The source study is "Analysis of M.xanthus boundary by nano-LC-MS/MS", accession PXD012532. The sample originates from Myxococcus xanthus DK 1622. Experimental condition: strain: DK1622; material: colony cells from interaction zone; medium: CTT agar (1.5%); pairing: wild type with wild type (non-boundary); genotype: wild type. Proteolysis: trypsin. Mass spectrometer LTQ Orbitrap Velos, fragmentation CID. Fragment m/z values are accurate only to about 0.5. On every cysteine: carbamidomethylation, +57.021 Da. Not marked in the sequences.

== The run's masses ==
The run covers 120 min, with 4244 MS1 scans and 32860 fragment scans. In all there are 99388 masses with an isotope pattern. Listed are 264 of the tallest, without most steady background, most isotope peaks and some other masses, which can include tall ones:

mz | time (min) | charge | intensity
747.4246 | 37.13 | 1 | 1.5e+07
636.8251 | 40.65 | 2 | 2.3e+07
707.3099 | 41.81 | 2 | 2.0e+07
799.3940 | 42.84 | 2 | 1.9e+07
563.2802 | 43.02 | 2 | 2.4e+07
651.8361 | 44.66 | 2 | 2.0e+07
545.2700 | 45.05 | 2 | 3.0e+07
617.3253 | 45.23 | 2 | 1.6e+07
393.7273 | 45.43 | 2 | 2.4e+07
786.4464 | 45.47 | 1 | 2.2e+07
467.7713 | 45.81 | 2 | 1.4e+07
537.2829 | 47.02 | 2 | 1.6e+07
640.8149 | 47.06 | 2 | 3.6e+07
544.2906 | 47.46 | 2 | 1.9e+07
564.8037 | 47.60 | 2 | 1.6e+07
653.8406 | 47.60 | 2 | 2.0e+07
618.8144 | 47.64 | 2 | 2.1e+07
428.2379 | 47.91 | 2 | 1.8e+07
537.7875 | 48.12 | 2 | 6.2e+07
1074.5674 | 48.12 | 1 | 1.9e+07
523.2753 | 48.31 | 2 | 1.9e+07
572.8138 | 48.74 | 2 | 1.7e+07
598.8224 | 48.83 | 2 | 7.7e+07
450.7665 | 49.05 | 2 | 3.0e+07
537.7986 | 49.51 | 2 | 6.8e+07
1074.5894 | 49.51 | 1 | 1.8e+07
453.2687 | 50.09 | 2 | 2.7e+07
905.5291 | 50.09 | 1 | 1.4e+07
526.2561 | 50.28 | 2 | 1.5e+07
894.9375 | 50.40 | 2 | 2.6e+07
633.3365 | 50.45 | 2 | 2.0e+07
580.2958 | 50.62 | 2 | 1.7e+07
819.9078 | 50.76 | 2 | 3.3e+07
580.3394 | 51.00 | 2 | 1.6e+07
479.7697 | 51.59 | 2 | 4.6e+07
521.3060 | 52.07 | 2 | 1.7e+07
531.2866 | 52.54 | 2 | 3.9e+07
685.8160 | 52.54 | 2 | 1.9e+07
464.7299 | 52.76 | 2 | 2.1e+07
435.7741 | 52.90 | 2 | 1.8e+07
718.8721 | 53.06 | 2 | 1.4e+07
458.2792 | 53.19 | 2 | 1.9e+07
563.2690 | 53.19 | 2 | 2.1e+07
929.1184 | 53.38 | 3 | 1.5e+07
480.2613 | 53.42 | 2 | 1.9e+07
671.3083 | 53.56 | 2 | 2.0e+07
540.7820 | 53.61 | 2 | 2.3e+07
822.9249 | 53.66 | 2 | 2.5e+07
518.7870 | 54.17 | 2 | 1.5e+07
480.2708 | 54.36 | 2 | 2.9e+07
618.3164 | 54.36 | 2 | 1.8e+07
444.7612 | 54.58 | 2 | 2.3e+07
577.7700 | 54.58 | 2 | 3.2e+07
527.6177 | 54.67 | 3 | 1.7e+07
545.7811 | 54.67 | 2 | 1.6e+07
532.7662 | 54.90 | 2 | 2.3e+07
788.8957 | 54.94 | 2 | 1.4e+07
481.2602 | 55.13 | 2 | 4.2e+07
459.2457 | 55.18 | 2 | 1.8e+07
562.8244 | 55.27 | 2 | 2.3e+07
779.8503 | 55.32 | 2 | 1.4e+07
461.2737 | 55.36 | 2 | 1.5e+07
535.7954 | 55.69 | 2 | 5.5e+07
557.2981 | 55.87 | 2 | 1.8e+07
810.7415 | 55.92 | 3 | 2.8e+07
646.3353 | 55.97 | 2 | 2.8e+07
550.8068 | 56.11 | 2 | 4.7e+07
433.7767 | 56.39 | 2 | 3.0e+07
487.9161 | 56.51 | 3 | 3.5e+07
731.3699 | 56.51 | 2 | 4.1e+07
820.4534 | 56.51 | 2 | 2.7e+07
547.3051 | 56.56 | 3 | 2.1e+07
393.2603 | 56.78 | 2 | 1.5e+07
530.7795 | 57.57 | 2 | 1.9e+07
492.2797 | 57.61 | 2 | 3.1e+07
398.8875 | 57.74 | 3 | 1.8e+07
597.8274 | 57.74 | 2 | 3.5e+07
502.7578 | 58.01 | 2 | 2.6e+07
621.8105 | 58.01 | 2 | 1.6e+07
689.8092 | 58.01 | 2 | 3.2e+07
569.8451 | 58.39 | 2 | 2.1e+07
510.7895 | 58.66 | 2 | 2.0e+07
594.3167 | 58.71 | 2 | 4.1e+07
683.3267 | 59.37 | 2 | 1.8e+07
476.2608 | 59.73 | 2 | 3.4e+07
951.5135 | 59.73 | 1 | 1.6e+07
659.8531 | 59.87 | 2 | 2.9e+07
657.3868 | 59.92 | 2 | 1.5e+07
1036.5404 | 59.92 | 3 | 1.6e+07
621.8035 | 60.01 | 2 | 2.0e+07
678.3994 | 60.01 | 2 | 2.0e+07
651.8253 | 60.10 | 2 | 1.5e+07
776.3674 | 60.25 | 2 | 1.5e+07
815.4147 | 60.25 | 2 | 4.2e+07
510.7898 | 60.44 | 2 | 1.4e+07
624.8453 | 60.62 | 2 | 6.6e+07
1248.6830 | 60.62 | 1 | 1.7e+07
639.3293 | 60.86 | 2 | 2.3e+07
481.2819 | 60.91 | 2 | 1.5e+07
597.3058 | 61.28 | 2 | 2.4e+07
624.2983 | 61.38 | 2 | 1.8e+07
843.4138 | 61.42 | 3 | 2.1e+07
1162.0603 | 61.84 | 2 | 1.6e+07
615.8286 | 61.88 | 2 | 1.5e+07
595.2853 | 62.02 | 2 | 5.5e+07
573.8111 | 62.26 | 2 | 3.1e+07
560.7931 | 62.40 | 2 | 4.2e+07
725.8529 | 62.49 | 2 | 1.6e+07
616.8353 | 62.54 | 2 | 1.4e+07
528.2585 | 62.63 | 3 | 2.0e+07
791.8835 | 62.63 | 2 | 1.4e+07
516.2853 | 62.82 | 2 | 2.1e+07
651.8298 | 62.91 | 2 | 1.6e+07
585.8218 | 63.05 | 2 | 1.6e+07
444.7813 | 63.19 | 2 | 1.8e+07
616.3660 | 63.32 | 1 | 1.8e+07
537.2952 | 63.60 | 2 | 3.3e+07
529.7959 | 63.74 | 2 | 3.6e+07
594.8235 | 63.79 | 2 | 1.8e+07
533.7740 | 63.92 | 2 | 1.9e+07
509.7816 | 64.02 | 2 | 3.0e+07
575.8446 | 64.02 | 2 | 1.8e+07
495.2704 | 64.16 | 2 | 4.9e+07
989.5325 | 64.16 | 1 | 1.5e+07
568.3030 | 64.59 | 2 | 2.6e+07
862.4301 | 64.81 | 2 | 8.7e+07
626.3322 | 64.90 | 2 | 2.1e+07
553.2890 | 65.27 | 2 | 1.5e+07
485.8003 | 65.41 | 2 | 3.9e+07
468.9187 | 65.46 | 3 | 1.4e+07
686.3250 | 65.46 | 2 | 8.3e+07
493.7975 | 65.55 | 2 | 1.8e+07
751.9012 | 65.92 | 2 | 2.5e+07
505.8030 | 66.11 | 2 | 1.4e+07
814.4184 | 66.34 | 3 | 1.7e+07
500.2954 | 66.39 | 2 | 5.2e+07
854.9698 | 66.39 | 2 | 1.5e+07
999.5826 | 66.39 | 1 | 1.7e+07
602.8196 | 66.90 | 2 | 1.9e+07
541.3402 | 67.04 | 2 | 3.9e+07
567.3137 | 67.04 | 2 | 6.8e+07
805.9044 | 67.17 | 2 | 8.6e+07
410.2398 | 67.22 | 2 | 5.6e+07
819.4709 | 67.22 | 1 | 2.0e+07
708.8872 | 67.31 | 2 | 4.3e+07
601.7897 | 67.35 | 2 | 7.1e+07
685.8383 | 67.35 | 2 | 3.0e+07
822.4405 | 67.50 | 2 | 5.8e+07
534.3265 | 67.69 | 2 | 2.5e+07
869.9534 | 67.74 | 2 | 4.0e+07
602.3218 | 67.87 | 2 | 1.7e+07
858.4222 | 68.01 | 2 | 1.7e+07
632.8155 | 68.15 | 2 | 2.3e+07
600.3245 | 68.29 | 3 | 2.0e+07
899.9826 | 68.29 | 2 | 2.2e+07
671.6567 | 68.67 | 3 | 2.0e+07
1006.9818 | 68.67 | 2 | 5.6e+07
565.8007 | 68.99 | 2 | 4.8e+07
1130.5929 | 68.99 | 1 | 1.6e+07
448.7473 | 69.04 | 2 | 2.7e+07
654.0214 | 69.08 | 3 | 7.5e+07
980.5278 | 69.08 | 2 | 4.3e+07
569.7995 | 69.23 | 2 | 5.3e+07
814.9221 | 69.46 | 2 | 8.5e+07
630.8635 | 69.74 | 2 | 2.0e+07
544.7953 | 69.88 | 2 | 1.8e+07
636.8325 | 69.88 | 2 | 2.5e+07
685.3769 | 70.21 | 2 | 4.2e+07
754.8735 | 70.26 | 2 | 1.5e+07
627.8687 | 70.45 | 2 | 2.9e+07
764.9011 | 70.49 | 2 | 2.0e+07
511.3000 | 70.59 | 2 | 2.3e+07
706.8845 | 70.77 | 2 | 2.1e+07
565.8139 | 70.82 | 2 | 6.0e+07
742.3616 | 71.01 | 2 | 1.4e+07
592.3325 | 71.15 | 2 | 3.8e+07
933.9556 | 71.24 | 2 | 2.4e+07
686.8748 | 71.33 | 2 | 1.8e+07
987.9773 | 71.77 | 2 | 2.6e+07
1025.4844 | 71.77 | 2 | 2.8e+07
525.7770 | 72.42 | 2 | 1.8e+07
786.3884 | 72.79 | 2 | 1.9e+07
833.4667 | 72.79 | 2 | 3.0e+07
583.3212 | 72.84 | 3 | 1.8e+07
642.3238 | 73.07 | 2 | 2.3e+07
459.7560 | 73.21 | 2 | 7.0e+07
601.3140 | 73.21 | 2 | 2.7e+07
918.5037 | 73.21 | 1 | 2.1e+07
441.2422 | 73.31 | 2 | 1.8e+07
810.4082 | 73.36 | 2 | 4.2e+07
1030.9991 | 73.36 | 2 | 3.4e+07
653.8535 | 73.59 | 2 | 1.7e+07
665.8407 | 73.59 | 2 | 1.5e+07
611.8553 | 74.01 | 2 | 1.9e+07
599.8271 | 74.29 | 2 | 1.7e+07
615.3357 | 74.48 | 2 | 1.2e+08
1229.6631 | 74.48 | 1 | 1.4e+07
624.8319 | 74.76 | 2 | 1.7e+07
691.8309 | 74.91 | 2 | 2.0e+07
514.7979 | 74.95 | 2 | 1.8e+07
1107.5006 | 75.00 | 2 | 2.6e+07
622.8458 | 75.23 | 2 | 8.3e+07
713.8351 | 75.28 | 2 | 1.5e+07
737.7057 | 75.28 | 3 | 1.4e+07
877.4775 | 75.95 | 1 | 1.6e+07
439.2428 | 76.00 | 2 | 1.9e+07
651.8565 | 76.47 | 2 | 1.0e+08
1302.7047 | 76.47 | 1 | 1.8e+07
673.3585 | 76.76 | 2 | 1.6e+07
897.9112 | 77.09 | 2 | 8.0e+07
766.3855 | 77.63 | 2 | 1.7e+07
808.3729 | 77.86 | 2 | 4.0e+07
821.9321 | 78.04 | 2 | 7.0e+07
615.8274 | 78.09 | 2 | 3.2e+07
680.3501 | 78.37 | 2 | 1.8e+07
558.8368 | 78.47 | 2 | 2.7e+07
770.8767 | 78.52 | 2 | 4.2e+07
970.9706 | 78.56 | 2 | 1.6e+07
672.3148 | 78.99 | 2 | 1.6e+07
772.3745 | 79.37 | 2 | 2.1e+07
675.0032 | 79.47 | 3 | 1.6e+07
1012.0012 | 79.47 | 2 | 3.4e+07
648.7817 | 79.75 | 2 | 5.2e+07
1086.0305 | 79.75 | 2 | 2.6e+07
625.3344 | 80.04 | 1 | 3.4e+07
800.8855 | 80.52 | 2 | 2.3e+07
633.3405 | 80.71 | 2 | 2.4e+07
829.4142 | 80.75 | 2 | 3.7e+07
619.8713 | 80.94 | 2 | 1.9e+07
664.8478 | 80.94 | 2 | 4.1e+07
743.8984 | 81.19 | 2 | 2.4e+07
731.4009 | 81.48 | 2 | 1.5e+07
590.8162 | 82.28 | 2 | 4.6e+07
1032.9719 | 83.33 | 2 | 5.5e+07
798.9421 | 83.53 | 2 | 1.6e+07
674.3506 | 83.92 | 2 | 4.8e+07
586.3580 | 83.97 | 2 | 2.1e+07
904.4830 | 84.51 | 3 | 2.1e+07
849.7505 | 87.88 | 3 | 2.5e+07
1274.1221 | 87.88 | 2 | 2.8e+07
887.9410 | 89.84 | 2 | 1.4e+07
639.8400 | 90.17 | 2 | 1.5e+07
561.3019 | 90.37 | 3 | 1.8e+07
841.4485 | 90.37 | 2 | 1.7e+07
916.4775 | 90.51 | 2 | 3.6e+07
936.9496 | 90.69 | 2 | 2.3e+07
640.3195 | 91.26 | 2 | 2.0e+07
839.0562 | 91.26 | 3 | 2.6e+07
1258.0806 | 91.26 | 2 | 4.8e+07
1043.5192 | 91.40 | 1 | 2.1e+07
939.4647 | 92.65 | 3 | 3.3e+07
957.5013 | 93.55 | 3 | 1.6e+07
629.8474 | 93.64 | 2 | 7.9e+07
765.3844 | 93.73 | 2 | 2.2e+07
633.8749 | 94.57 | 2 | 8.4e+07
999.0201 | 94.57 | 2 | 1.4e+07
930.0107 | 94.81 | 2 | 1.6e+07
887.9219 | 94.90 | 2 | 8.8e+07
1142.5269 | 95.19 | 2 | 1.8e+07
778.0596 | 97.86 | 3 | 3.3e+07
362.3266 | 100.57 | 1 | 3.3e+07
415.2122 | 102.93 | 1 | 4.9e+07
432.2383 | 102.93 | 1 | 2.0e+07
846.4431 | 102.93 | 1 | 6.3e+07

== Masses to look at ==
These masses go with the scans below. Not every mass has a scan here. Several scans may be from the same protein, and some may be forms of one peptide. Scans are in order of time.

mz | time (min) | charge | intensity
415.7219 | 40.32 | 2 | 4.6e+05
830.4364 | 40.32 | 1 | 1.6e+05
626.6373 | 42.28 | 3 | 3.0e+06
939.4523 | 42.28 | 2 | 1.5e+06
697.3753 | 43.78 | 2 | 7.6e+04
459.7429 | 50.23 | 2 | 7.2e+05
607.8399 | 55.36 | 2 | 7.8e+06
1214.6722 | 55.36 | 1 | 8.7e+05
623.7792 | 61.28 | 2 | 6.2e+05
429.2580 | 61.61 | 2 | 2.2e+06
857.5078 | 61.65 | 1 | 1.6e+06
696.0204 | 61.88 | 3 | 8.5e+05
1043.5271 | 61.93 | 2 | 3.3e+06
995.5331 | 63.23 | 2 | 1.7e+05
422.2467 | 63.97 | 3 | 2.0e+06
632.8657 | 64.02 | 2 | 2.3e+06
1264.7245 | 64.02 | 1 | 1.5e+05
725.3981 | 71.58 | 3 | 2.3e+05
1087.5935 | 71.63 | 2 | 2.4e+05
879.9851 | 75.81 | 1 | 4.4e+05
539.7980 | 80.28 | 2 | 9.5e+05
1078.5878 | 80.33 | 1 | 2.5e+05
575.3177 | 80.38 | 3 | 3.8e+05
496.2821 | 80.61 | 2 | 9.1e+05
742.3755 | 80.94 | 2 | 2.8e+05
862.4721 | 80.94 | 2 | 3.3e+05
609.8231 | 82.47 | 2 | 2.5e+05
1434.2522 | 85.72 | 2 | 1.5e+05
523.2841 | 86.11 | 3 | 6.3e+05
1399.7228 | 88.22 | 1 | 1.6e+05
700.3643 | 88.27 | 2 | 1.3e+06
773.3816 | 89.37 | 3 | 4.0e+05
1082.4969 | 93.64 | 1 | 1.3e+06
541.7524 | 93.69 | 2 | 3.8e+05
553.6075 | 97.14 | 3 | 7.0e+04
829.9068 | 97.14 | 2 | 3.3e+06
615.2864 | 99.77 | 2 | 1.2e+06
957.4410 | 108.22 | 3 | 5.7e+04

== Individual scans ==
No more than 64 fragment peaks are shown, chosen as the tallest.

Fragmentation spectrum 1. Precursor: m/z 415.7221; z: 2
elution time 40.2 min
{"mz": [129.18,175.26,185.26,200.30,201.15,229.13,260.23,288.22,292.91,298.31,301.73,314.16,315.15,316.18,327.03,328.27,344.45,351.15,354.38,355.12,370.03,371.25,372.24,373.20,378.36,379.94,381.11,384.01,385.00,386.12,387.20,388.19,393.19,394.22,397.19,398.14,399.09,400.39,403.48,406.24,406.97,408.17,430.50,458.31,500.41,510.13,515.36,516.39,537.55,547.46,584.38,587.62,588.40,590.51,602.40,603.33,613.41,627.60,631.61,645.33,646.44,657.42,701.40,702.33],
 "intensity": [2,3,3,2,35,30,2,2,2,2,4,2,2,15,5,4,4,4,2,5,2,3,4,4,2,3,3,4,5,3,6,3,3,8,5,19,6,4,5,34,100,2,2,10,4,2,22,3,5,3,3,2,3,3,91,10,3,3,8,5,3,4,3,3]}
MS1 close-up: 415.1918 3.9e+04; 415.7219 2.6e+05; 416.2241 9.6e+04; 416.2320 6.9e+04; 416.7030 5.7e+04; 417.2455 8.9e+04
Likeliest peptide: DLSGPSVR, probability 90%
Protein: Branched chain amino acid ABC transporter, periplasmic amino acid-binding protein (MXAN_6665, Q1CXU1)
Ion assignments:
406.97 → precursor-H2O++
602.40 → y6+
201.15 → a2+
229.13 → b2+
515.36 → y5+
316.18 → b3+
603.33 → y6+ M+1
458.31 → y4+
373.20 → b4+
516.39 → y5+ M+1
175.26 → y1+
584.38 → y6-H2O+
288.22 → a3+

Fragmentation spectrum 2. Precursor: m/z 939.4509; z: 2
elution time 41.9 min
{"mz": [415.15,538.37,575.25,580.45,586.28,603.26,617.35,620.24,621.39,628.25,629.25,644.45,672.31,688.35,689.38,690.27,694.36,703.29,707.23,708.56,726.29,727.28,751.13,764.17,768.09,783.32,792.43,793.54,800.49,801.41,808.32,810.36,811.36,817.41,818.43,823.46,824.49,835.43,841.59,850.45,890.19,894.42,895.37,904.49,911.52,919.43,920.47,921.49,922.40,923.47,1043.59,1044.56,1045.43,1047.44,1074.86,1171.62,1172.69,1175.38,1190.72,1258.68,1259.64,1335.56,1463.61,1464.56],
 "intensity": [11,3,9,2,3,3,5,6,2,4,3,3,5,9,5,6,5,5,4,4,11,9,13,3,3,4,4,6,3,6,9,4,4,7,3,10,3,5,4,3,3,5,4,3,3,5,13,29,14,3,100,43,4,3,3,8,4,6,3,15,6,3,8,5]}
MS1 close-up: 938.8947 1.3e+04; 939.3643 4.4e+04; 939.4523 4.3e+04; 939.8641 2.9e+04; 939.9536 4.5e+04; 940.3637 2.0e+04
Likeliest peptide: VYDNQSKPEEAAQAATR, probability 99%
Protein: Branched chain amino acid ABC transporter, periplasmic amino acid-binding protein (MXAN_6665, Q1CXU1)
Ion assignments:
1043.59 → y10+
1044.56 → y10+ M+1
1258.68 → y12+
751.13 → y14++
688.35 → y7+
808.32 → y15++
1171.62 → y11+
620.24 → b5+
1259.64 → y12+ M+1
690.27 → b6-NH3+
835.43 → b7+
617.35 → y6+
1172.69 → y11+ M+1
707.23 → b6+
603.26 → b5-NH3+
800.49 → y8-NH3+
586.28 → y11++
904.49 → a8+
621.39 → b5+ M+1

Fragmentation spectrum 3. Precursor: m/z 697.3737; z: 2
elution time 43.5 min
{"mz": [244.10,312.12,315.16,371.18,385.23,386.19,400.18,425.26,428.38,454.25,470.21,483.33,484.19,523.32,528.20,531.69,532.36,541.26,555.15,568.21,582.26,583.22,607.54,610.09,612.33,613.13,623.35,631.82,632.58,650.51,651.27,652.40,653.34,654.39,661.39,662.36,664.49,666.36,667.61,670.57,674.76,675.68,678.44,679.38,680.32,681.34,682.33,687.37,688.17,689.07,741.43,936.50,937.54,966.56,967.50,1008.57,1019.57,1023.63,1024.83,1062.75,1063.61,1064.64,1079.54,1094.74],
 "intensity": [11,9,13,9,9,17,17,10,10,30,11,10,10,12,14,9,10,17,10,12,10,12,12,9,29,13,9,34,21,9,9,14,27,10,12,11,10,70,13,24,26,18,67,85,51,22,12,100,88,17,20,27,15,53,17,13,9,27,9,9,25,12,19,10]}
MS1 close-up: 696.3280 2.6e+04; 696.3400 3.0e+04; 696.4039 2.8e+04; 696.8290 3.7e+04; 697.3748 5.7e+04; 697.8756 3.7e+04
Likeliest peptide: AVEAGPGAAAAAAAPAK, probability 99%
Protein: Large ribosomal subunit protein bL25 (rplY, Q1D293)
Ion assignments:
966.56 → y12+
612.33 → y15++
653.34 → b8+
1023.63 → y13+
741.43 → y9+
1079.54 → b14+
386.19 → y4+
967.50 → y12+ M+1
400.18 → a5+
528.20 → y6+
315.16 → y3+
1008.57 → b13+
582.26 → b7+
428.38 → b5+
654.39 → b8+ M+1
1094.74 → y14+
371.18 → b4+

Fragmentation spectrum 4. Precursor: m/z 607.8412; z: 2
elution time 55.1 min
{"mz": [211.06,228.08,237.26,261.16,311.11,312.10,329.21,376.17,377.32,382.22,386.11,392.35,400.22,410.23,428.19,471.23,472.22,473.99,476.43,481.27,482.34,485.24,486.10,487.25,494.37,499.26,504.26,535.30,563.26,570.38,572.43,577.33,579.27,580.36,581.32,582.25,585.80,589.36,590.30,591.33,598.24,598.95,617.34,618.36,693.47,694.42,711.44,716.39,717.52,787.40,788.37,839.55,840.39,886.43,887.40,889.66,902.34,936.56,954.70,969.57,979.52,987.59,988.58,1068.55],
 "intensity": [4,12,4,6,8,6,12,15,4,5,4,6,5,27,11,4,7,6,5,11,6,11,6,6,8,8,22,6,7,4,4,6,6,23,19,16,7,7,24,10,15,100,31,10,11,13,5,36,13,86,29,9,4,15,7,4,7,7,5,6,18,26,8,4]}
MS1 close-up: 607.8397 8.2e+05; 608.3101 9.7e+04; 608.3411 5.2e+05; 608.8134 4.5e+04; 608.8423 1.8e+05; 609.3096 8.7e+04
Likeliest peptide: LNTVAVLQDNK, probability 99%
Protein: Branched chain amino acid ABC transporter, periplasmic amino acid-binding protein (MXAN_6665, Q1CXU1)
Ion assignments:
598.95 → precursor-H2O++
787.40 → y7+
716.39 → y6+
617.34 → y5+
788.37 → y7+ M+1
410.23 → b4-H2O+
987.59 → y9+
580.36 → b6-H2O+
504.26 → y4+
376.17 → y3+
598.24 → b6+
886.43 → y8+
717.52 → y6+ M+1
694.42 → b7-NH3+
329.21 → b3+
228.08 → b2+
485.24 → y9-H2O++
481.27 → b5-H2O+
428.19 → b4+
693.47 → b7-H2O+
618.36 → y5+ M+1
839.55 → b8+
311.11 → b3-H2O+
499.26 → b5+
494.37 → y9++
988.58 → y9+ M+1
887.40 → y8+ M+1
936.56 → b9-H2O+
969.57 → y9-H2O+
261.16 → y2+
487.25 → y4-NH3+
400.22 → a4+
711.44 → b7+
570.38 → a6+
377.32 → y3+ M+1
840.39 → b8+ M+1
211.06 → b2-NH3+
1068.55 → b10+

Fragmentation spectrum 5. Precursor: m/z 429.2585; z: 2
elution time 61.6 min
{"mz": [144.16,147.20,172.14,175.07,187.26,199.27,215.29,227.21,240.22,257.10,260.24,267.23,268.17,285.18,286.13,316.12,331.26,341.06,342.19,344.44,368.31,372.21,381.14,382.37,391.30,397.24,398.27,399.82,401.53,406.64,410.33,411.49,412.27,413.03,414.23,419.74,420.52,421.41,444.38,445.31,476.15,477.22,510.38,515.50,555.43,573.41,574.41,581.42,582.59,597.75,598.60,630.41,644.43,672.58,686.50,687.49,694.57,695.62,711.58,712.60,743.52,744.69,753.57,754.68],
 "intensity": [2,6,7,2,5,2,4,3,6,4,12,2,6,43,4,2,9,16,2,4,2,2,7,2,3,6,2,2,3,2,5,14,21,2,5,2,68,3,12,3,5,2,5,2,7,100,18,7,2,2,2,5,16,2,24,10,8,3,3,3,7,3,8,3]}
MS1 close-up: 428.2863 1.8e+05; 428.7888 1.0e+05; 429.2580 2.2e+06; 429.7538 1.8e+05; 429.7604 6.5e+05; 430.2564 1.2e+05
Likeliest peptide: NGIELALK, probability 99%
Protein: Branched chain amino acid ABC transporter, periplasmic amino acid-binding protein (MXAN_6665, Q1CXU1)
Ion assignments:
573.41 → y5+
420.52 → precursor-H2O++
285.18 → b3+
686.50 → y6+
574.41 → y5+ M+1
444.38 → y4+
260.24 → y2+
687.49 → y6+ M+1
331.26 → y3+
581.42 → b6-NH3+
743.52 → y7+
555.43 → y5-H2O+
172.14 → b2+
147.20 → y1+
268.17 → b3-NH3+
397.24 → b4-NH3+
510.38 → b5-NH3+
414.23 → b4+
744.69 → y7+ M+1
711.58 → b7+
445.31 → y4+ M+1
267.23 → b3-H2O+
144.16 → a2+
398.27 → b4-NH3+ M+1
582.59 → b6-NH3+ M+1

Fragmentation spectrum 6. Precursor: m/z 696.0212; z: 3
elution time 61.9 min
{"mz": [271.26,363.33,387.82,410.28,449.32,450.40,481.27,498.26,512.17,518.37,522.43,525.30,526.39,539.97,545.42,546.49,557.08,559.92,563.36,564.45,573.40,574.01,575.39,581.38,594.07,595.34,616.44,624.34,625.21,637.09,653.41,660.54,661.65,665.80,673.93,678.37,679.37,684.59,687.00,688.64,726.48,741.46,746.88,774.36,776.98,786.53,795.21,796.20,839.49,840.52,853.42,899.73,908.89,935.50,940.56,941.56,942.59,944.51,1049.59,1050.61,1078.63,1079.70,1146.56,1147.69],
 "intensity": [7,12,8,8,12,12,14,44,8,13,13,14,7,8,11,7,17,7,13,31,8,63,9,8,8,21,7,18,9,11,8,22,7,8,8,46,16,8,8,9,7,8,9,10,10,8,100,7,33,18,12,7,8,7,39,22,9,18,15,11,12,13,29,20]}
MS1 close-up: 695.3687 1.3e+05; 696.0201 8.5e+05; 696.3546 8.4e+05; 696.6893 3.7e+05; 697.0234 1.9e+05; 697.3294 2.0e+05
Likeliest peptide: AQAAGVPMITPSSTNPTVTDK, probability 99%
Protein: Branched chain amino acid ABC transporter, periplasmic amino acid-binding protein (MXAN_6665, Q1CXU1)
Ion assignments:
795.21 → y15++
574.01 → y11++
498.26 → b6+
940.56 → b10+
839.49 → b9+
1146.56 → y11+
941.56 → b10+ M+1
660.54 → y6+
595.34 → b7+
1147.69 → y11+ M+1
624.34 → y12++
840.52 → b9+ M+1
1049.59 → y10+
481.27 → b6-NH3+
525.30 → y10++
563.36 → y5+
363.33 → y3+
1050.61 → y10+ M+1
545.42 → y5-H2O+
774.36 → y7+
387.82 → y7++
726.48 → b8+
661.65 → y6+ M+1
271.26 → b3+

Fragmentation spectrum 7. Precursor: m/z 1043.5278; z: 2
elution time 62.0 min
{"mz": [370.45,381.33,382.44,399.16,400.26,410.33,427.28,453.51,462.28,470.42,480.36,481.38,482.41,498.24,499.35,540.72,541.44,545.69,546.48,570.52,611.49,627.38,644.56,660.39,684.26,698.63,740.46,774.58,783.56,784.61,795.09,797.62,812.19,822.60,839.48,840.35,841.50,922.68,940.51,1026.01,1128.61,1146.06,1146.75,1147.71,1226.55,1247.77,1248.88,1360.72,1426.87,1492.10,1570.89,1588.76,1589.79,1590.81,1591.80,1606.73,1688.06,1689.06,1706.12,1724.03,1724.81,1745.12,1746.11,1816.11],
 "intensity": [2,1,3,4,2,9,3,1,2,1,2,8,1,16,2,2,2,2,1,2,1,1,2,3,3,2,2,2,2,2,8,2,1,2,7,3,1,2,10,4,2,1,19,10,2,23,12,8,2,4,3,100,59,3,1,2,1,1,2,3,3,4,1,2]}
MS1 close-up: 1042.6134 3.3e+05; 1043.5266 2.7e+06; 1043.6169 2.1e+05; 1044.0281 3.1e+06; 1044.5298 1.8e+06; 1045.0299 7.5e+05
The same neutral mass as scan 6, at another charge and at about the same time. Recurring here: scan 6's b6+, b9+, b10+, y6+, y11+ and y15++.
Likeliest peptide: AQAAGVPMITPSSTNPTVTDK, probability 99%
Protein: Branched chain amino acid ABC transporter, periplasmic amino acid-binding protein (MXAN_6665, Q1CXU1)
Ion assignments:
1588.76 → y15+
1589.79 → y15+ M+1
1247.77 → y12+
1146.75 → y11+
498.24 → b6+
1248.88 → y12+ M+1
1147.71 → y11+ M+1
940.51 → b10+
1360.72 → y13+
481.38 → b6-NH3+
795.09 → y15++
839.48 → b9+
399.16 → b5+
1745.12 → y17+
840.35 → b9+ M+1
382.44 → b5-NH3+
660.39 → y6+
1570.89 → y15-H2O+
1724.03 → b18+
698.63 → a8+
499.35 → b6+ M+1
482.41 → b6-NH3+ M+1
1746.11 → y17+ M+1

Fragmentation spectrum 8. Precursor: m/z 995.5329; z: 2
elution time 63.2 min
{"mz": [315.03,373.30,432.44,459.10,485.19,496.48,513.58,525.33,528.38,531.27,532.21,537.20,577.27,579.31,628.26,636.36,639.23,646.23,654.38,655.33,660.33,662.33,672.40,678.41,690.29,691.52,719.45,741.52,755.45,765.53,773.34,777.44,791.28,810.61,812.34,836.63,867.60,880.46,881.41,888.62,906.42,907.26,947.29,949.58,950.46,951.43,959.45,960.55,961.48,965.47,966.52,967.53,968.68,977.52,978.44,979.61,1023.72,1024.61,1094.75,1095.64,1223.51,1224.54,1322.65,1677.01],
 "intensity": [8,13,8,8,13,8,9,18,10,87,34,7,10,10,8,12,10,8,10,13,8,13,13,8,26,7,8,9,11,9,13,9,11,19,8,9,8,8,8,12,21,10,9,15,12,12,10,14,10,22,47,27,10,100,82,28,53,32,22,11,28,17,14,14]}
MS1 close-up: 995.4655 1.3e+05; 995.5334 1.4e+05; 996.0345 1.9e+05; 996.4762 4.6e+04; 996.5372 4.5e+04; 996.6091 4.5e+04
Against scan 3, this peptide measures about 596.32 Da heavier. The peaks in common include scan 3's y3+, y6+, y9+, y12+, y13+ and y14+.
Likeliest peptide: VISAPEAVEAGPGAAAAAAAPAK, probability 90%
Protein: Large ribosomal subunit protein bL25 (rplY, Q1D293)
Ion assignments:
1023.72 → y13+
966.52 → y12+
1223.51 → y15+
1094.75 → y14+
810.61 → y19++
1224.54 → y15+ M+1
949.58 → b10-H2O+ or y12-NH3+
1322.65 → y16+
1095.64 → y14+ M+1
528.38 → y6+
579.31 → b6-H2O+
741.52 → y9+
812.34 → y10+
315.03 → y3+

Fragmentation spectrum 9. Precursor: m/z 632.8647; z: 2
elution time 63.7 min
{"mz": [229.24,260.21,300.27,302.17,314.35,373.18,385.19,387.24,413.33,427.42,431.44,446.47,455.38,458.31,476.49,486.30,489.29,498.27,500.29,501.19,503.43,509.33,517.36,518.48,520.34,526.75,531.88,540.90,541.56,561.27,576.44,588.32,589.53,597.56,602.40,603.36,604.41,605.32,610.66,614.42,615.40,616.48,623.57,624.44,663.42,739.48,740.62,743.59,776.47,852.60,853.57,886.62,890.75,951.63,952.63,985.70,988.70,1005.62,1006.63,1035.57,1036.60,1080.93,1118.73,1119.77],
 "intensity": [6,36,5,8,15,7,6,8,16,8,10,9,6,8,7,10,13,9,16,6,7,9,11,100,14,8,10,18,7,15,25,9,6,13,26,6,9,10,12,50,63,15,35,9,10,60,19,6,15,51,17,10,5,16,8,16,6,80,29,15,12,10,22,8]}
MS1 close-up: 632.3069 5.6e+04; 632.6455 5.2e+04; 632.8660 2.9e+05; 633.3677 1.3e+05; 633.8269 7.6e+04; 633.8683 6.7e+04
Likeliest peptide: IAEVLHINDLK, probability 99%
Protein: Large ribosomal subunit protein bL25 (rplY, Q1D293)
Ion assignments:
1005.62 → b9+
739.48 → y6+
852.60 → y7+
260.21 → y2+
623.57 → precursor-H2O++
1006.63 → b9+ M+1
602.40 → y5+
576.44 → y10++
1118.73 → b10+
740.62 → y6+ M+1
540.90 → y9++
853.57 → y7+ M+1
951.63 → y8+
413.33 → b4+
776.47 → b7+
314.35 → b3+
489.29 → y4+
663.42 → b6+
952.63 → y8+ M+1
1119.77 → b10+ M+1
503.43 → b9++
476.49 → y8++
603.36 → y5+ M+1
385.19 → a4+
988.70 → b9-NH3+
890.75 → b8+

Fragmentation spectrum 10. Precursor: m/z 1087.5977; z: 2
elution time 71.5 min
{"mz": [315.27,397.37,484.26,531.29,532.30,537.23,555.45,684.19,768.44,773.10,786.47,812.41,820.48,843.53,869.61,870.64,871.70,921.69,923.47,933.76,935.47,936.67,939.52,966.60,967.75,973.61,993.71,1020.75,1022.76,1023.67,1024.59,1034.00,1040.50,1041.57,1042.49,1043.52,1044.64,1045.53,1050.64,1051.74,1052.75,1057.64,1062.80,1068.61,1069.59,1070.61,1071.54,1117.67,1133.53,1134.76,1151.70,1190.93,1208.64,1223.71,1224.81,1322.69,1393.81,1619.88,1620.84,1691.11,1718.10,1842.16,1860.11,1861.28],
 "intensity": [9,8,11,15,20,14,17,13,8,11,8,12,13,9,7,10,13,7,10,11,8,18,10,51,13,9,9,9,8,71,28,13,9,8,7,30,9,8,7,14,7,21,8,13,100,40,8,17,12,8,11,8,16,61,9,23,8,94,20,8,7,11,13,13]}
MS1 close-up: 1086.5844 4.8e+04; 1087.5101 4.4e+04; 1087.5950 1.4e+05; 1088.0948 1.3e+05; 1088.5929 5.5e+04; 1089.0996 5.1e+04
Against scan 8, the neutral mass is about 184.13 Da heavier. The peaks in common include scan 8's y3+, y10+, y12+, y13+, y15+ and y16+.
Likeliest peptide: LAVISAPEAVEAGPGAAAAAAAPAK, probability 99%
Protein: Large ribosomal subunit protein bL25 (rplY, Q1D293)
Ion assignments:
1619.88 → y19+
1023.67 → y13+
1223.71 → y15+
966.60 → y12+
1024.59 → y13+ M+1
1322.69 → y16+
1620.84 → y19+ M+1
555.45 → b6+
1208.64 → b13+
967.75 → y12+ M+1
1861.28 → b22+ M+1
1860.11 → b22+
812.41 → y10+
1151.70 → b12+
484.26 → b5+ or y12++
1224.81 → y15+ M+1
315.27 → y3+
397.37 → b4+
1393.81 → y17+
1062.80 → b11-H2O+
869.61 → y11+
1718.10 → b20+

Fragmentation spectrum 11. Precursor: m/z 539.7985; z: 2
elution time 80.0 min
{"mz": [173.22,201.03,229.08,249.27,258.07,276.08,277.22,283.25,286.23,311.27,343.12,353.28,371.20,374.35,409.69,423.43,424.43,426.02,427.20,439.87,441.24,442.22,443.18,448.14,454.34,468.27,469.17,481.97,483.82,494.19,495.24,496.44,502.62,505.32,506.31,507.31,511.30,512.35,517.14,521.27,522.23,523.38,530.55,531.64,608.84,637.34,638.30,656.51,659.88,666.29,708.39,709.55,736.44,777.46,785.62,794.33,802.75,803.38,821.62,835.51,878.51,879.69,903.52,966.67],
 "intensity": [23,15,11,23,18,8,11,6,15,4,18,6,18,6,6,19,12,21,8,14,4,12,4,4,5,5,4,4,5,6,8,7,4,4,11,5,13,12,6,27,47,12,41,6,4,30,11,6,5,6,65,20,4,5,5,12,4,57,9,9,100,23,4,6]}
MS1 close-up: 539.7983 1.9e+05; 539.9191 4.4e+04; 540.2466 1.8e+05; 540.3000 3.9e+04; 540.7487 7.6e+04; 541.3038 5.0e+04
Likeliest peptide: SIGLADVFTR, probability 99%
Protein: Branched chain amino acid ABC transporter, periplasmic amino acid-binding protein (MXAN_6665, Q1CXU1)
Ion assignments:
878.51 → y8+
708.39 → y6+
803.38 → b8+
522.23 → y4+
530.55 → precursor-H2O++
637.34 → y5+
879.69 → y8+ M+1
173.22 → a2+
709.55 → y6+ M+1
258.07 → b3+
343.12 → a4+
371.20 → b4+
201.03 → b2+
439.87 → y8++
442.22 → b5+
523.38 → y4+ M+1
276.08 → y2+
353.28 → b4-H2O+
505.32 → y4-NH3+
443.18 → b5+ M+1

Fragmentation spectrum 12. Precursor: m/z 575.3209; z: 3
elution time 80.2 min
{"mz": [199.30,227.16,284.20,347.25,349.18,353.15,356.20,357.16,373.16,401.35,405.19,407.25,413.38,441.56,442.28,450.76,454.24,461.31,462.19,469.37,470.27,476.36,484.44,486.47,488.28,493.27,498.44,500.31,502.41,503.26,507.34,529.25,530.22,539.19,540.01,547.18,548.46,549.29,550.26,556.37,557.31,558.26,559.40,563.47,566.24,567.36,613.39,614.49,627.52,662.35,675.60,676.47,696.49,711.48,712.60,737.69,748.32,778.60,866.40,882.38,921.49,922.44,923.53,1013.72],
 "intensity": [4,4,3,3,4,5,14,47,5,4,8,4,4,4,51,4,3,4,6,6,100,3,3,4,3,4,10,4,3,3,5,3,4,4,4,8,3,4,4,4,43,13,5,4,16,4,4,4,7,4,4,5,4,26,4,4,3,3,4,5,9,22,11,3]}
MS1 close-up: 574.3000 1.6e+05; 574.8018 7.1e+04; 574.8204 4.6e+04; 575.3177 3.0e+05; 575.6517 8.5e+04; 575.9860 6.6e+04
Likeliest peptide: REIEVWSLPGAIPEK, probability 95%
Protein: Large ribosomal subunit protein bL25 (rplY, Q1D293)
Ion assignments:
557.31 → y5+
711.48 → y7+
356.20 → y7++ or y3-NH3+
558.26 → y5+ M+1
498.44 → b8-H2O++
627.52 → b5+
373.16 → y3+
507.34 → b8++
676.47 → b12++
549.29 → y10++
450.76 → b7++
712.60 → y7+ M+1
614.49 → y6+

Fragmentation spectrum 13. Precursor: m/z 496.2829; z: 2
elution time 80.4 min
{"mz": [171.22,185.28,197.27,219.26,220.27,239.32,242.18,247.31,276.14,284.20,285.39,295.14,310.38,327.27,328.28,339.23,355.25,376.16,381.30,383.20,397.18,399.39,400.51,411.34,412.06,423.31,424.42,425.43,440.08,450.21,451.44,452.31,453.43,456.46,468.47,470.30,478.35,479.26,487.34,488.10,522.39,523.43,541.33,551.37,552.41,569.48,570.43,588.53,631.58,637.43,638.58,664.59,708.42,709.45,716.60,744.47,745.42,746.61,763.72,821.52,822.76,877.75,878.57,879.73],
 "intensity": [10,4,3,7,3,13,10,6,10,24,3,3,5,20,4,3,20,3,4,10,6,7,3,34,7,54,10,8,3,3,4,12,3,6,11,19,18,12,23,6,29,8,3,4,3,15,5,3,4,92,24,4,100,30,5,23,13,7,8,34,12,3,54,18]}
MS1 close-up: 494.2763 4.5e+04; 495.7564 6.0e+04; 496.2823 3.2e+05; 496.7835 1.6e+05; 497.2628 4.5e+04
Against scan 11, this peptide measures about 87.03 Da lighter. The peaks in common include scan 11's y2+, y4+, y5+, y6+ and y8+. Moved by the same mass: scan 11's b3+ to 171.22 (b2+ here), b4+ to 284.20 (b3+ here), b5+ to 355.25 (b4+ here), b8+ to 716.60 (b7+ here).
Likeliest peptide: IGLADVFTR, probability 99%
Protein: Branched chain amino acid ABC transporter, periplasmic amino acid-binding protein (MXAN_6665, Q1CXU1)
Ion assignments:
708.42 → y6+
637.43 → y5+
423.31 → y3+
878.57 → y8+
821.52 → y7+
411.34 → y7++
709.45 → y6+ M+1
522.39 → y4+
284.20 → b3+
638.58 → y5+ M+1
487.34 → precursor-H2O++
355.25 → b4+
327.27 → a4+
470.30 → b5+
879.73 → y8+ M+1
569.48 → b6+
452.31 → b5-H2O+
424.42 → y3+ M+1
276.14 → y2+
171.22 → b2+
523.43 → y4+ M+1
716.60 → b7+
570.43 → b6+ M+1
551.37 → b6-H2O+
453.43 → b5-H2O+ M+1

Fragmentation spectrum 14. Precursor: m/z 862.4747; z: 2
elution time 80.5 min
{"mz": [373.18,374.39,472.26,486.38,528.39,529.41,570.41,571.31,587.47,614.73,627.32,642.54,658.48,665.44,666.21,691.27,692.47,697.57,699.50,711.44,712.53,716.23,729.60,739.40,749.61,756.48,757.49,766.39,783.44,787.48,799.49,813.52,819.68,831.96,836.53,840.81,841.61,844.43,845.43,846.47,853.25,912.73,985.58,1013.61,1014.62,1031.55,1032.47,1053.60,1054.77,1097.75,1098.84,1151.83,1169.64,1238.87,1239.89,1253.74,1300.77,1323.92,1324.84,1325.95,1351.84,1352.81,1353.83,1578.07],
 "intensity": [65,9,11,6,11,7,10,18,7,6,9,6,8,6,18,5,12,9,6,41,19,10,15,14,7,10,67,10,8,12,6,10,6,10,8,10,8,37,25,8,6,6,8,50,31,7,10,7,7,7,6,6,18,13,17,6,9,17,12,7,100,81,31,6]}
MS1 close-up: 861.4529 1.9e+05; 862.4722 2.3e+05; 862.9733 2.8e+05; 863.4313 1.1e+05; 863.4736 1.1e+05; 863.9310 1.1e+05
The same neutral mass as scan 12, at another charge and at about the same time. Shared peaks include that scan's b5+, y3+ and y7+.
Likeliest peptide: REIEVWSLPGAIPEK, probability 99%
Protein: Large ribosomal subunit protein bL25 (rplY, Q1D293)
Ion assignments:
1351.84 → b12+
1352.81 → b12+ M+1
373.18 → y3+
1013.61 → b8+
711.44 → y7+
1014.62 → b8+ M+1
712.53 → y7+ M+1
1238.87 → b11+
528.39 → b4+
813.52 → b6+
627.32 → b5+
985.58 → a8+
1097.75 → y10+
1098.84 → y10+ M+1
1578.07 → b14+
486.38 → y4+

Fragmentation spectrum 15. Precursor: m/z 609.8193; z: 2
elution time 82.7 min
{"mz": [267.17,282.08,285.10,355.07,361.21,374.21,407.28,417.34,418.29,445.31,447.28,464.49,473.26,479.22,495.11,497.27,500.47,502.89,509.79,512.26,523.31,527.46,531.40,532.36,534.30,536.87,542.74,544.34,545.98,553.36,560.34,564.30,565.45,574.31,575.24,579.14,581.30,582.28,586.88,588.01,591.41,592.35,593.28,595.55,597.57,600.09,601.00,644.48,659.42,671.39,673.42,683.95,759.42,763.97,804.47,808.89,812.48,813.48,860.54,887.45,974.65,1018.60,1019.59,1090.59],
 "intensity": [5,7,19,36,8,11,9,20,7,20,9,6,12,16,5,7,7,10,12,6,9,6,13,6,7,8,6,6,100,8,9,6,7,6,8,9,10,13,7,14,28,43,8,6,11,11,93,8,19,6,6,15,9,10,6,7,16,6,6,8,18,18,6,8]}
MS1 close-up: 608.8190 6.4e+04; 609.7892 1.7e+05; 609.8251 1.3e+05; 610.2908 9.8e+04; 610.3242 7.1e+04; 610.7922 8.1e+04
Likeliest peptide: VTMDLLELER, probability 99%
Protein: histidine kinase (MXAN_6029, Q1CZK9)
Ion assignments:
545.98 → y4+
601.00 → precursor-H2O++
417.34 → y3+
659.42 → y5+
1018.60 → y8+
509.79 → y8++
560.34 → b5+
447.28 → b4+
887.45 → y7+
418.29 → y3+ M+1
673.42 → b6+
1019.59 → y8+ M+1

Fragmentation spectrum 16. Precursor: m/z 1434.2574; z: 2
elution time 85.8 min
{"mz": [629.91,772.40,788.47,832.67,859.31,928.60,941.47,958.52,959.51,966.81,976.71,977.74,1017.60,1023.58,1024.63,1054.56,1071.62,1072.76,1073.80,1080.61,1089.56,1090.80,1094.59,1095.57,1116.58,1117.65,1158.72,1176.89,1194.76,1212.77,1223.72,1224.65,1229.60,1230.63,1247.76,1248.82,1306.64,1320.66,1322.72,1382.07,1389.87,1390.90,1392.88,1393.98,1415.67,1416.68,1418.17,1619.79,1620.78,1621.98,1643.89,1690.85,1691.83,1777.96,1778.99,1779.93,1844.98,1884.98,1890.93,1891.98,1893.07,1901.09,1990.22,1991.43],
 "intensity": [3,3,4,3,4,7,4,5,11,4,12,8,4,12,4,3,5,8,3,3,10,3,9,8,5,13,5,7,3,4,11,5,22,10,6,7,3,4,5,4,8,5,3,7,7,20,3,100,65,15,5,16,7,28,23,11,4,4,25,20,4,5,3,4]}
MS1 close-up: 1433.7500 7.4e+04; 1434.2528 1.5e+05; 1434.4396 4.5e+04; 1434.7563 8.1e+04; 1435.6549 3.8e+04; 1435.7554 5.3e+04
Likeliest peptide: TNVNYTLAVISAPEAVEAGPGAAAAAAAPAK picked at isotope +1, probability 90%
Protein: Large ribosomal subunit protein bL25 (rplY, Q1D293)
Ion assignments:
1619.79 → y19+
1620.78 → y19+ M+1
1777.96 → y21+
1890.93 → y22+
1778.99 → y21+ M+1
1229.60 → b12-H2O+
1891.98 → y22+ M+1
1690.85 → y20+
1023.58 → y13+
976.71 → b9+
959.51 → b9-NH3+
1223.72 → y15+
1089.56 → b10+
1094.59 → y14+
1072.76 → b10-NH3+
977.74 → b9+ M+1
1691.83 → y20+ M+1
1247.76 → b12+
1643.89 → b16+
958.52 → b9-H2O+
1071.62 → b10-H2O+
1322.72 → y16+
1901.09 → b19+
1224.65 → y15+ M+1
1158.72 → b11-H2O+
1024.63 → y13+ M+1
859.31 → b8-H2O+
788.47 → b7-H2O+
1990.22 → y23+
1073.80 → b10-NH3+ M+1

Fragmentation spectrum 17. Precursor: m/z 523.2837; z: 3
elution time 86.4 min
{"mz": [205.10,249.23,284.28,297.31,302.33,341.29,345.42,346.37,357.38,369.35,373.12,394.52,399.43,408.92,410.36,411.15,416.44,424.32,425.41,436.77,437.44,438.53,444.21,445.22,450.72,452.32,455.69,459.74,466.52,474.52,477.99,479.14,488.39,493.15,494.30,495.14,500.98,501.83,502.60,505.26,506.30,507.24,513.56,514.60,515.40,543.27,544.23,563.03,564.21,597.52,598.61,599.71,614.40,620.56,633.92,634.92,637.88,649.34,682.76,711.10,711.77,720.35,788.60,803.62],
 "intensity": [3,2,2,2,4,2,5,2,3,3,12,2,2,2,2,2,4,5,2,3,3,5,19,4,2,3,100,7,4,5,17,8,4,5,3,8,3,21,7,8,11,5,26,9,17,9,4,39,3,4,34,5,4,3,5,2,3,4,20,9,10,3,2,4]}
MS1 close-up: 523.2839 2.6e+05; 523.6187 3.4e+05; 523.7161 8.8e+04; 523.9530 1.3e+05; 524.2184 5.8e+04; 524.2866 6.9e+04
Likeliest peptide: EIEVWSLPGAIPEK, probability 50%; alternatively another sequence or form, probability 50%
Protein: Large ribosomal subunit protein bL25 (rplY, Q1D293), if the peptide is right
Ion assignments:
598.61 → b11++ or y11++
477.99 → b8++
373.12 → y3+
506.30 → b9++
614.40 → y6+

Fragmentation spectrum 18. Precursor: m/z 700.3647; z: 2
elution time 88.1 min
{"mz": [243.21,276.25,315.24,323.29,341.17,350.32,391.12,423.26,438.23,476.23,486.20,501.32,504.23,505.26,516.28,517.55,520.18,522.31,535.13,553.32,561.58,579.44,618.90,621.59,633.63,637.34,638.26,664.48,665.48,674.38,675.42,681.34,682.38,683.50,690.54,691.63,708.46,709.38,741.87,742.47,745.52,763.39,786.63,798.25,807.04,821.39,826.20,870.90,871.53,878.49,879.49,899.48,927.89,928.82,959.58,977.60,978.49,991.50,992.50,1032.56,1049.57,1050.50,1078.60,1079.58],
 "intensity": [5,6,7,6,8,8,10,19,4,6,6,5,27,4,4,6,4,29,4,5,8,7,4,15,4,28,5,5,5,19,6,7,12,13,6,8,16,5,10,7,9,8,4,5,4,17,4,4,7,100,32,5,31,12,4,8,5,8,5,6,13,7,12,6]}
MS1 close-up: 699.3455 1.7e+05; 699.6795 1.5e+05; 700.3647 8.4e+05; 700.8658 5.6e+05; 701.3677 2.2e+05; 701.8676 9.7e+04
Relative to scan 11, this peptide measures about 321.13 Da heavier. Recurring here: scan 11's y2+, y5+, y6+ and y8+. Shifted by that mass: that scan's b5+ to 763.39 (b8+ here).
Likeliest peptide: SAYSIGLADVFTR, probability 99%
Protein: Branched chain amino acid ABC transporter, periplasmic amino acid-binding protein (MXAN_6665, Q1CXU1)
Ion assignments:
878.49 → y8+
879.49 → y8+ M+1
522.31 → b5+ or y4+
637.34 → y5+
504.23 → b5-H2O+
674.38 → b7-H2O+
423.26 → y3+
821.39 → y7+
708.46 → y6+
621.59 → y11++
1078.60 → y10+
391.12 → b4-H2O+
745.52 → b8-H2O+
691.63 → precursor-H2O++
763.39 → b8+
977.60 → b10+
991.50 → y9+
675.42 → b7-H2O+ M+1
1079.58 → y10+ M+1
276.25 → y2+
709.38 → y6+ M+1
638.26 → y5+ M+1
978.49 → b10+ M+1
992.50 → y9+ M+1
959.58 → b10-H2O+

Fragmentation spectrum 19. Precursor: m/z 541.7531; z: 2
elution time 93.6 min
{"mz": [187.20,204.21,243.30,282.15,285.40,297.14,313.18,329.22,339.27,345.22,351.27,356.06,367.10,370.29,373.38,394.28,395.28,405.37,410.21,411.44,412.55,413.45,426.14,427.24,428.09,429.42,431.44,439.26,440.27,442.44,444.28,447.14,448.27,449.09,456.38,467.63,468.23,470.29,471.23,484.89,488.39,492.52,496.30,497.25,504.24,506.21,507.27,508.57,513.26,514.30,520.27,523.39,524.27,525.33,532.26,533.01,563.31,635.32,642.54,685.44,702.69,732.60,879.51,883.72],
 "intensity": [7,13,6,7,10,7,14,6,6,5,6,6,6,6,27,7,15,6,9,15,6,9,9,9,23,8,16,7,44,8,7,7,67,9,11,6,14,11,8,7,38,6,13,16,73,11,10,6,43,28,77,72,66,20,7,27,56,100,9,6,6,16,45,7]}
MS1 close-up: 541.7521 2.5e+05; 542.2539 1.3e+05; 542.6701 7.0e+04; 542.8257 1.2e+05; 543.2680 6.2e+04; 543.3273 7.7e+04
Likeliest peptide: VCFIDPFQG, probability 98%
Protein: Branched chain amino acid ABC transporter, periplasmic amino acid-binding protein (MXAN_6665, Q1CXU1)
Ion assignments:
635.32 → b5+
520.27 → b4+
448.27 → y4+
563.31 → y5+
879.51 → b7+
533.01 → precursor-H2O++
204.21 → y2+
449.09 → y4+ M+1
187.20 → y2-NH3+
351.27 → y3+

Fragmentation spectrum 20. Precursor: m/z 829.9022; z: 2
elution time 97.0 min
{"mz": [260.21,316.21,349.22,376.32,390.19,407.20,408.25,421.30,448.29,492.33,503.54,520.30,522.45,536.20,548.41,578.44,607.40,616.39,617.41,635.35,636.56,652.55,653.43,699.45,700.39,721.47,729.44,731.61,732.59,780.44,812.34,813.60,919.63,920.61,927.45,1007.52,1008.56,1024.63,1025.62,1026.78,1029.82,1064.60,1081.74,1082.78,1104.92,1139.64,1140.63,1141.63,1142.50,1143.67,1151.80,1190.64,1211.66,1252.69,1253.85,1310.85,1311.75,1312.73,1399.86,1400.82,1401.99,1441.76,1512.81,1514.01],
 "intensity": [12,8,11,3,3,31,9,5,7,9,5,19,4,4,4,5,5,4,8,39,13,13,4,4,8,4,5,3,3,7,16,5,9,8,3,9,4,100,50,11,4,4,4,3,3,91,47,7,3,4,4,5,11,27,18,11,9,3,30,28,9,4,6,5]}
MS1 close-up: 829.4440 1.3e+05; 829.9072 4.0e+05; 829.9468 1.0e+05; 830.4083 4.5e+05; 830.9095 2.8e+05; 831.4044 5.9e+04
Against scan 19, the neutral mass is about 576.30 Da heavier. The peaks in common include scan 19's b4+ and b5+. Shifted by that mass: scan 19's y3+ to 927.45 (y8+ here), y4+ to 1024.63 (y9+ here), y5+ to 1139.64 (y10+ here).
Likeliest peptide: VCFIDPFQGFVMAK, probability 99%
Protein: Branched chain amino acid ABC transporter, periplasmic amino acid-binding protein (MXAN_6665, Q1CXU1)
Ion assignments:
1024.63 → y9+
1139.64 → y10+
1025.62 → y9+ M+1
1140.63 → y10+ M+1
635.35 → b5+
407.20 → b3+
1399.86 → y12+
1400.82 → y12+ M+1
1252.69 → y11+
520.30 → b4+
1253.85 → y11+ M+1
652.55 → y6+
260.21 → b2+
349.22 → y3+
1310.85 → b11+
1211.66 → b10+
492.33 → a4+
1007.52 → b8+
1311.75 → b11+ M+1
408.25 → b3+ M+1
700.39 → y12++
617.41 → b5-H2O+
448.29 → y4+
1512.81 → b13+
578.44 → y5-NH3+
607.40 → a5+
1441.76 → b12+
1064.60 → b9+
1008.56 → b8+ M+1
653.43 → y6+ M+1
927.45 → y8+
390.19 → b3-NH3+

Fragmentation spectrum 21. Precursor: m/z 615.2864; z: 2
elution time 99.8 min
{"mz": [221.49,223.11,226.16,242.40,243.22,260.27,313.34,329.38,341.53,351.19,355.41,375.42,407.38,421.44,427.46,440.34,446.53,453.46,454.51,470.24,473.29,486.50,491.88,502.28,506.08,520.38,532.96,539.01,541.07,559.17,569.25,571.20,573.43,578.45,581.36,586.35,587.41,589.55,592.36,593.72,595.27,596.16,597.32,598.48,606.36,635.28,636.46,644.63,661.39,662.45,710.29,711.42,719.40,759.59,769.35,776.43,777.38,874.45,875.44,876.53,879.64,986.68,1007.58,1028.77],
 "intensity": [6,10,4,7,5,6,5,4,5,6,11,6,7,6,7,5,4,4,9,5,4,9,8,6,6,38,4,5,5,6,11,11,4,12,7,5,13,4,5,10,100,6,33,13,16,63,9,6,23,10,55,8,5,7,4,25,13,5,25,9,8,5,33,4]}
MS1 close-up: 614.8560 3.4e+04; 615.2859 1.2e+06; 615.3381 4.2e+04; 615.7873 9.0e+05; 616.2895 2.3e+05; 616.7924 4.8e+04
Relative to scan 19, the neutral mass is about 147.07 Da heavier. The peaks in common include scan 19's b4+ and b5+. Shifted by that mass: that scan's y2+ to 351.19 (y3+ here), y4+ to 595.27 (y5+ here), y5+ to 710.29 (y6+ here).
Likeliest peptide: VCFIDPFQGF, probability 99%
Protein: Branched chain amino acid ABC transporter, periplasmic amino acid-binding protein (MXAN_6665, Q1CXU1)
Ion assignments:
595.27 → y5+
635.28 → b5+
710.29 → y6+
520.38 → b4+
1007.58 → b8+
606.36 → precursor-H2O++
223.11 → y2+
636.46 → b5+ M+1
711.42 → y6+ M+1
351.19 → y3+
502.28 → b4-H2O+
596.16 → y5+ M+1

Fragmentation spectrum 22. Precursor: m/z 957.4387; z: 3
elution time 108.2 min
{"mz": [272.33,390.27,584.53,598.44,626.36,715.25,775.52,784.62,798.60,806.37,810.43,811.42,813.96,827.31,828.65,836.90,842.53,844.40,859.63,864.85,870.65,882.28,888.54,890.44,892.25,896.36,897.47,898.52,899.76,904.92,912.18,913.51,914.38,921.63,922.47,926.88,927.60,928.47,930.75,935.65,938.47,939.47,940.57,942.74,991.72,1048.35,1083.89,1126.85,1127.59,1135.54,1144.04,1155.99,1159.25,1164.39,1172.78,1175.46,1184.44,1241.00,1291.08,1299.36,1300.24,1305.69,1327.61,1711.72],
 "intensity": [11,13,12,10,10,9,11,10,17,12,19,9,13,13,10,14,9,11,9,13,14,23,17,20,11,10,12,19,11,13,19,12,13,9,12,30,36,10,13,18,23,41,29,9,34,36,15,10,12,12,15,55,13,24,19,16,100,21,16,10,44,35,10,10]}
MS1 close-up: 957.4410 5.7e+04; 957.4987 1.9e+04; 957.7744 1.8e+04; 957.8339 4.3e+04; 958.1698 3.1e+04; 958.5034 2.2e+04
Likeliest peptide: LFELGGSAIEGSYFSN(+0.98)HYSPDNPDPR, probability 35%; alternatively another sequence or form, probability 65%
Protein: Branched chain amino acid ABC transporter, periplasmic amino acid-binding protein (MXAN_6665, Q1CXU1), if the peptide is right
Ion assignments:
1184.44 → y22++
1155.99 → y21++
1300.24 → b24++
1048.35 → y18++
927.60 → y16++
1305.69 → y24++
991.72 → y17++
1241.00 → y23++
810.43 → y7+
888.54 → b9+
1291.08 → b24-H2O++
1083.89 → y19++
390.27 → b3+
897.47 → y8+
1127.59 → y20++
775.52 → b8+
272.33 → y2+
598.44 → y5+
828.65 → b16-H2O++
811.42 → y7+ M+1

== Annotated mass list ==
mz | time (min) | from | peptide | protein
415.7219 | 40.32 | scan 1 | DLSGPSVR | Branched chain amino acid ABC transporter, periplasmic amino acid-binding protein (Q1CXU1)
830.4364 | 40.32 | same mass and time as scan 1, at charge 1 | DLSGPSVR | Branched chain amino acid ABC transporter, periplasmic amino acid-binding protein (Q1CXU1)
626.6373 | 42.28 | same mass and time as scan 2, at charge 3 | VYDNQSKPEEAAQAATR | Branched chain amino acid ABC transporter, periplasmic amino acid-binding protein (Q1CXU1)
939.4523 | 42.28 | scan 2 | VYDNQSKPEEAAQAATR | Branched chain amino acid ABC transporter, periplasmic amino acid-binding protein (Q1CXU1)
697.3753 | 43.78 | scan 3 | AVEAGPGAAAAAAAPAK | rplY
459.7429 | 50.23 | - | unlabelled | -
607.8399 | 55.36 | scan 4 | LNTVAVLQDNK | Branched chain amino acid ABC transporter, periplasmic amino acid-binding protein (Q1CXU1)
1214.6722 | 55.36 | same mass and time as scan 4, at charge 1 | LNTVAVLQDNK | Branched chain amino acid ABC transporter, periplasmic amino acid-binding protein (Q1CXU1)
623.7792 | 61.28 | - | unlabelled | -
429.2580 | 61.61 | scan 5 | NGIELALK | Branched chain amino acid ABC transporter, periplasmic amino acid-binding protein (Q1CXU1)
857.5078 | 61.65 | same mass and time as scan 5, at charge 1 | NGIELALK | Branched chain amino acid ABC transporter, periplasmic amino acid-binding protein (Q1CXU1)
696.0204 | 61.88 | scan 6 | AQAAGVPMITPSSTNPTVTDK | Branched chain amino acid ABC transporter, periplasmic amino acid-binding protein (Q1CXU1)
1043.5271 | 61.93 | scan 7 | AQAAGVPMITPSSTNPTVTDK | Branched chain amino acid ABC transporter, periplasmic amino acid-binding protein (Q1CXU1)
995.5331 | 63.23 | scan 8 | VISAPEAVEAGPGAAAAAAAPAK | rplY
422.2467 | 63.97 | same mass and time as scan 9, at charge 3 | IAEVLHINDLK | rplY
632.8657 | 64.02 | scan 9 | IAEVLHINDLK | rplY
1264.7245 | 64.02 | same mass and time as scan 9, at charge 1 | IAEVLHINDLK | rplY
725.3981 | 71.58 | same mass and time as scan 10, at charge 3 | LAVISAPEAVEAGPGAAAAAAAPAK | rplY
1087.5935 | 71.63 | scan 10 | LAVISAPEAVEAGPGAAAAAAAPAK | rplY
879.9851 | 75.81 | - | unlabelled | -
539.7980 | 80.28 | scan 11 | SIGLADVFTR | Branched chain amino acid ABC transporter, periplasmic amino acid-binding protein (Q1CXU1)
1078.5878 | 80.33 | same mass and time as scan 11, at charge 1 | SIGLADVFTR | Branched chain amino acid ABC transporter, periplasmic amino acid-binding protein (Q1CXU1)
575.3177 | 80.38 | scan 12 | REIEVWSLPGAIPEK | rplY
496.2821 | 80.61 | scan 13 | IGLADVFTR | Branched chain amino acid ABC transporter, periplasmic amino acid-binding protein (Q1CXU1)
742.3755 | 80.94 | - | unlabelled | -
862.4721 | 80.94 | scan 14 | REIEVWSLPGAIPEK | rplY
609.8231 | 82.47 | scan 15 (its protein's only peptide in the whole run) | VTMDLLELER | histidine kinase (Q1CZK9) (rests on one peptide)
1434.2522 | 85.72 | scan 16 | TNVNYTLAVISAPEAVEAGPGAAAAAAAPAK picked at isotope +1 | rplY
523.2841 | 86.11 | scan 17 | EIEVWSLPGAIPEK (only a guess) | rplY, if the peptide is right
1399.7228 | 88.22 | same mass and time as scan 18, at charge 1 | SAYSIGLADVFTR | Branched chain amino acid ABC transporter, periplasmic amino acid-binding protein (Q1CXU1)
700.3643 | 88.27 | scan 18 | SAYSIGLADVFTR | Branched chain amino acid ABC transporter, periplasmic amino acid-binding protein (Q1CXU1)
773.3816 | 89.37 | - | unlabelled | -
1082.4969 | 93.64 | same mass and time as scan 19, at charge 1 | VCFIDPFQG | Branched chain amino acid ABC transporter, periplasmic amino acid-binding protein (Q1CXU1)
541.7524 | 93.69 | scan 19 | VCFIDPFQG | Branched chain amino acid ABC transporter, periplasmic amino acid-binding protein (Q1CXU1)
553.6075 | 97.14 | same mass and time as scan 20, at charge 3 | VCFIDPFQGFVMAK | Branched chain amino acid ABC transporter, periplasmic amino acid-binding protein (Q1CXU1)
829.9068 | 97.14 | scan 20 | VCFIDPFQGFVMAK | Branched chain amino acid ABC transporter, periplasmic amino acid-binding protein (Q1CXU1)
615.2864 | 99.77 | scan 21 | VCFIDPFQGF | Branched chain amino acid ABC transporter, periplasmic amino acid-binding protein (Q1CXU1)
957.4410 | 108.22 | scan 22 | LFELGGSAIEGSYFSN(+0.98)HYSPDNPDPR (only a guess) | Branched chain amino acid ABC transporter, periplasmic amino acid-binding protein (Q1CXU1), if the peptide is right

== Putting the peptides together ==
- Scans 1, 2, 4, 5, 6, 7, 11, 13, 18, 19, 20 and 21: 11 peptides of Branched chain amino acid ABC transporter, periplasmic amino acid-binding protein (MXAN_6665, Q1CXU1). These scans cover residues 74-81, 98-114, 140-160, 167-180, 188-211 and 348-355 of its 401 residues. Scan 22 may belong here too.
- Scans 3, 8, 9, 10, 12, 14 and 16: 6 peptides of Large ribosomal subunit protein bL25 (rplY, Q1D293). These scans cover residues 131-145, 155-165 and 174-204 of its 220 residues. Scan 17 may belong here too.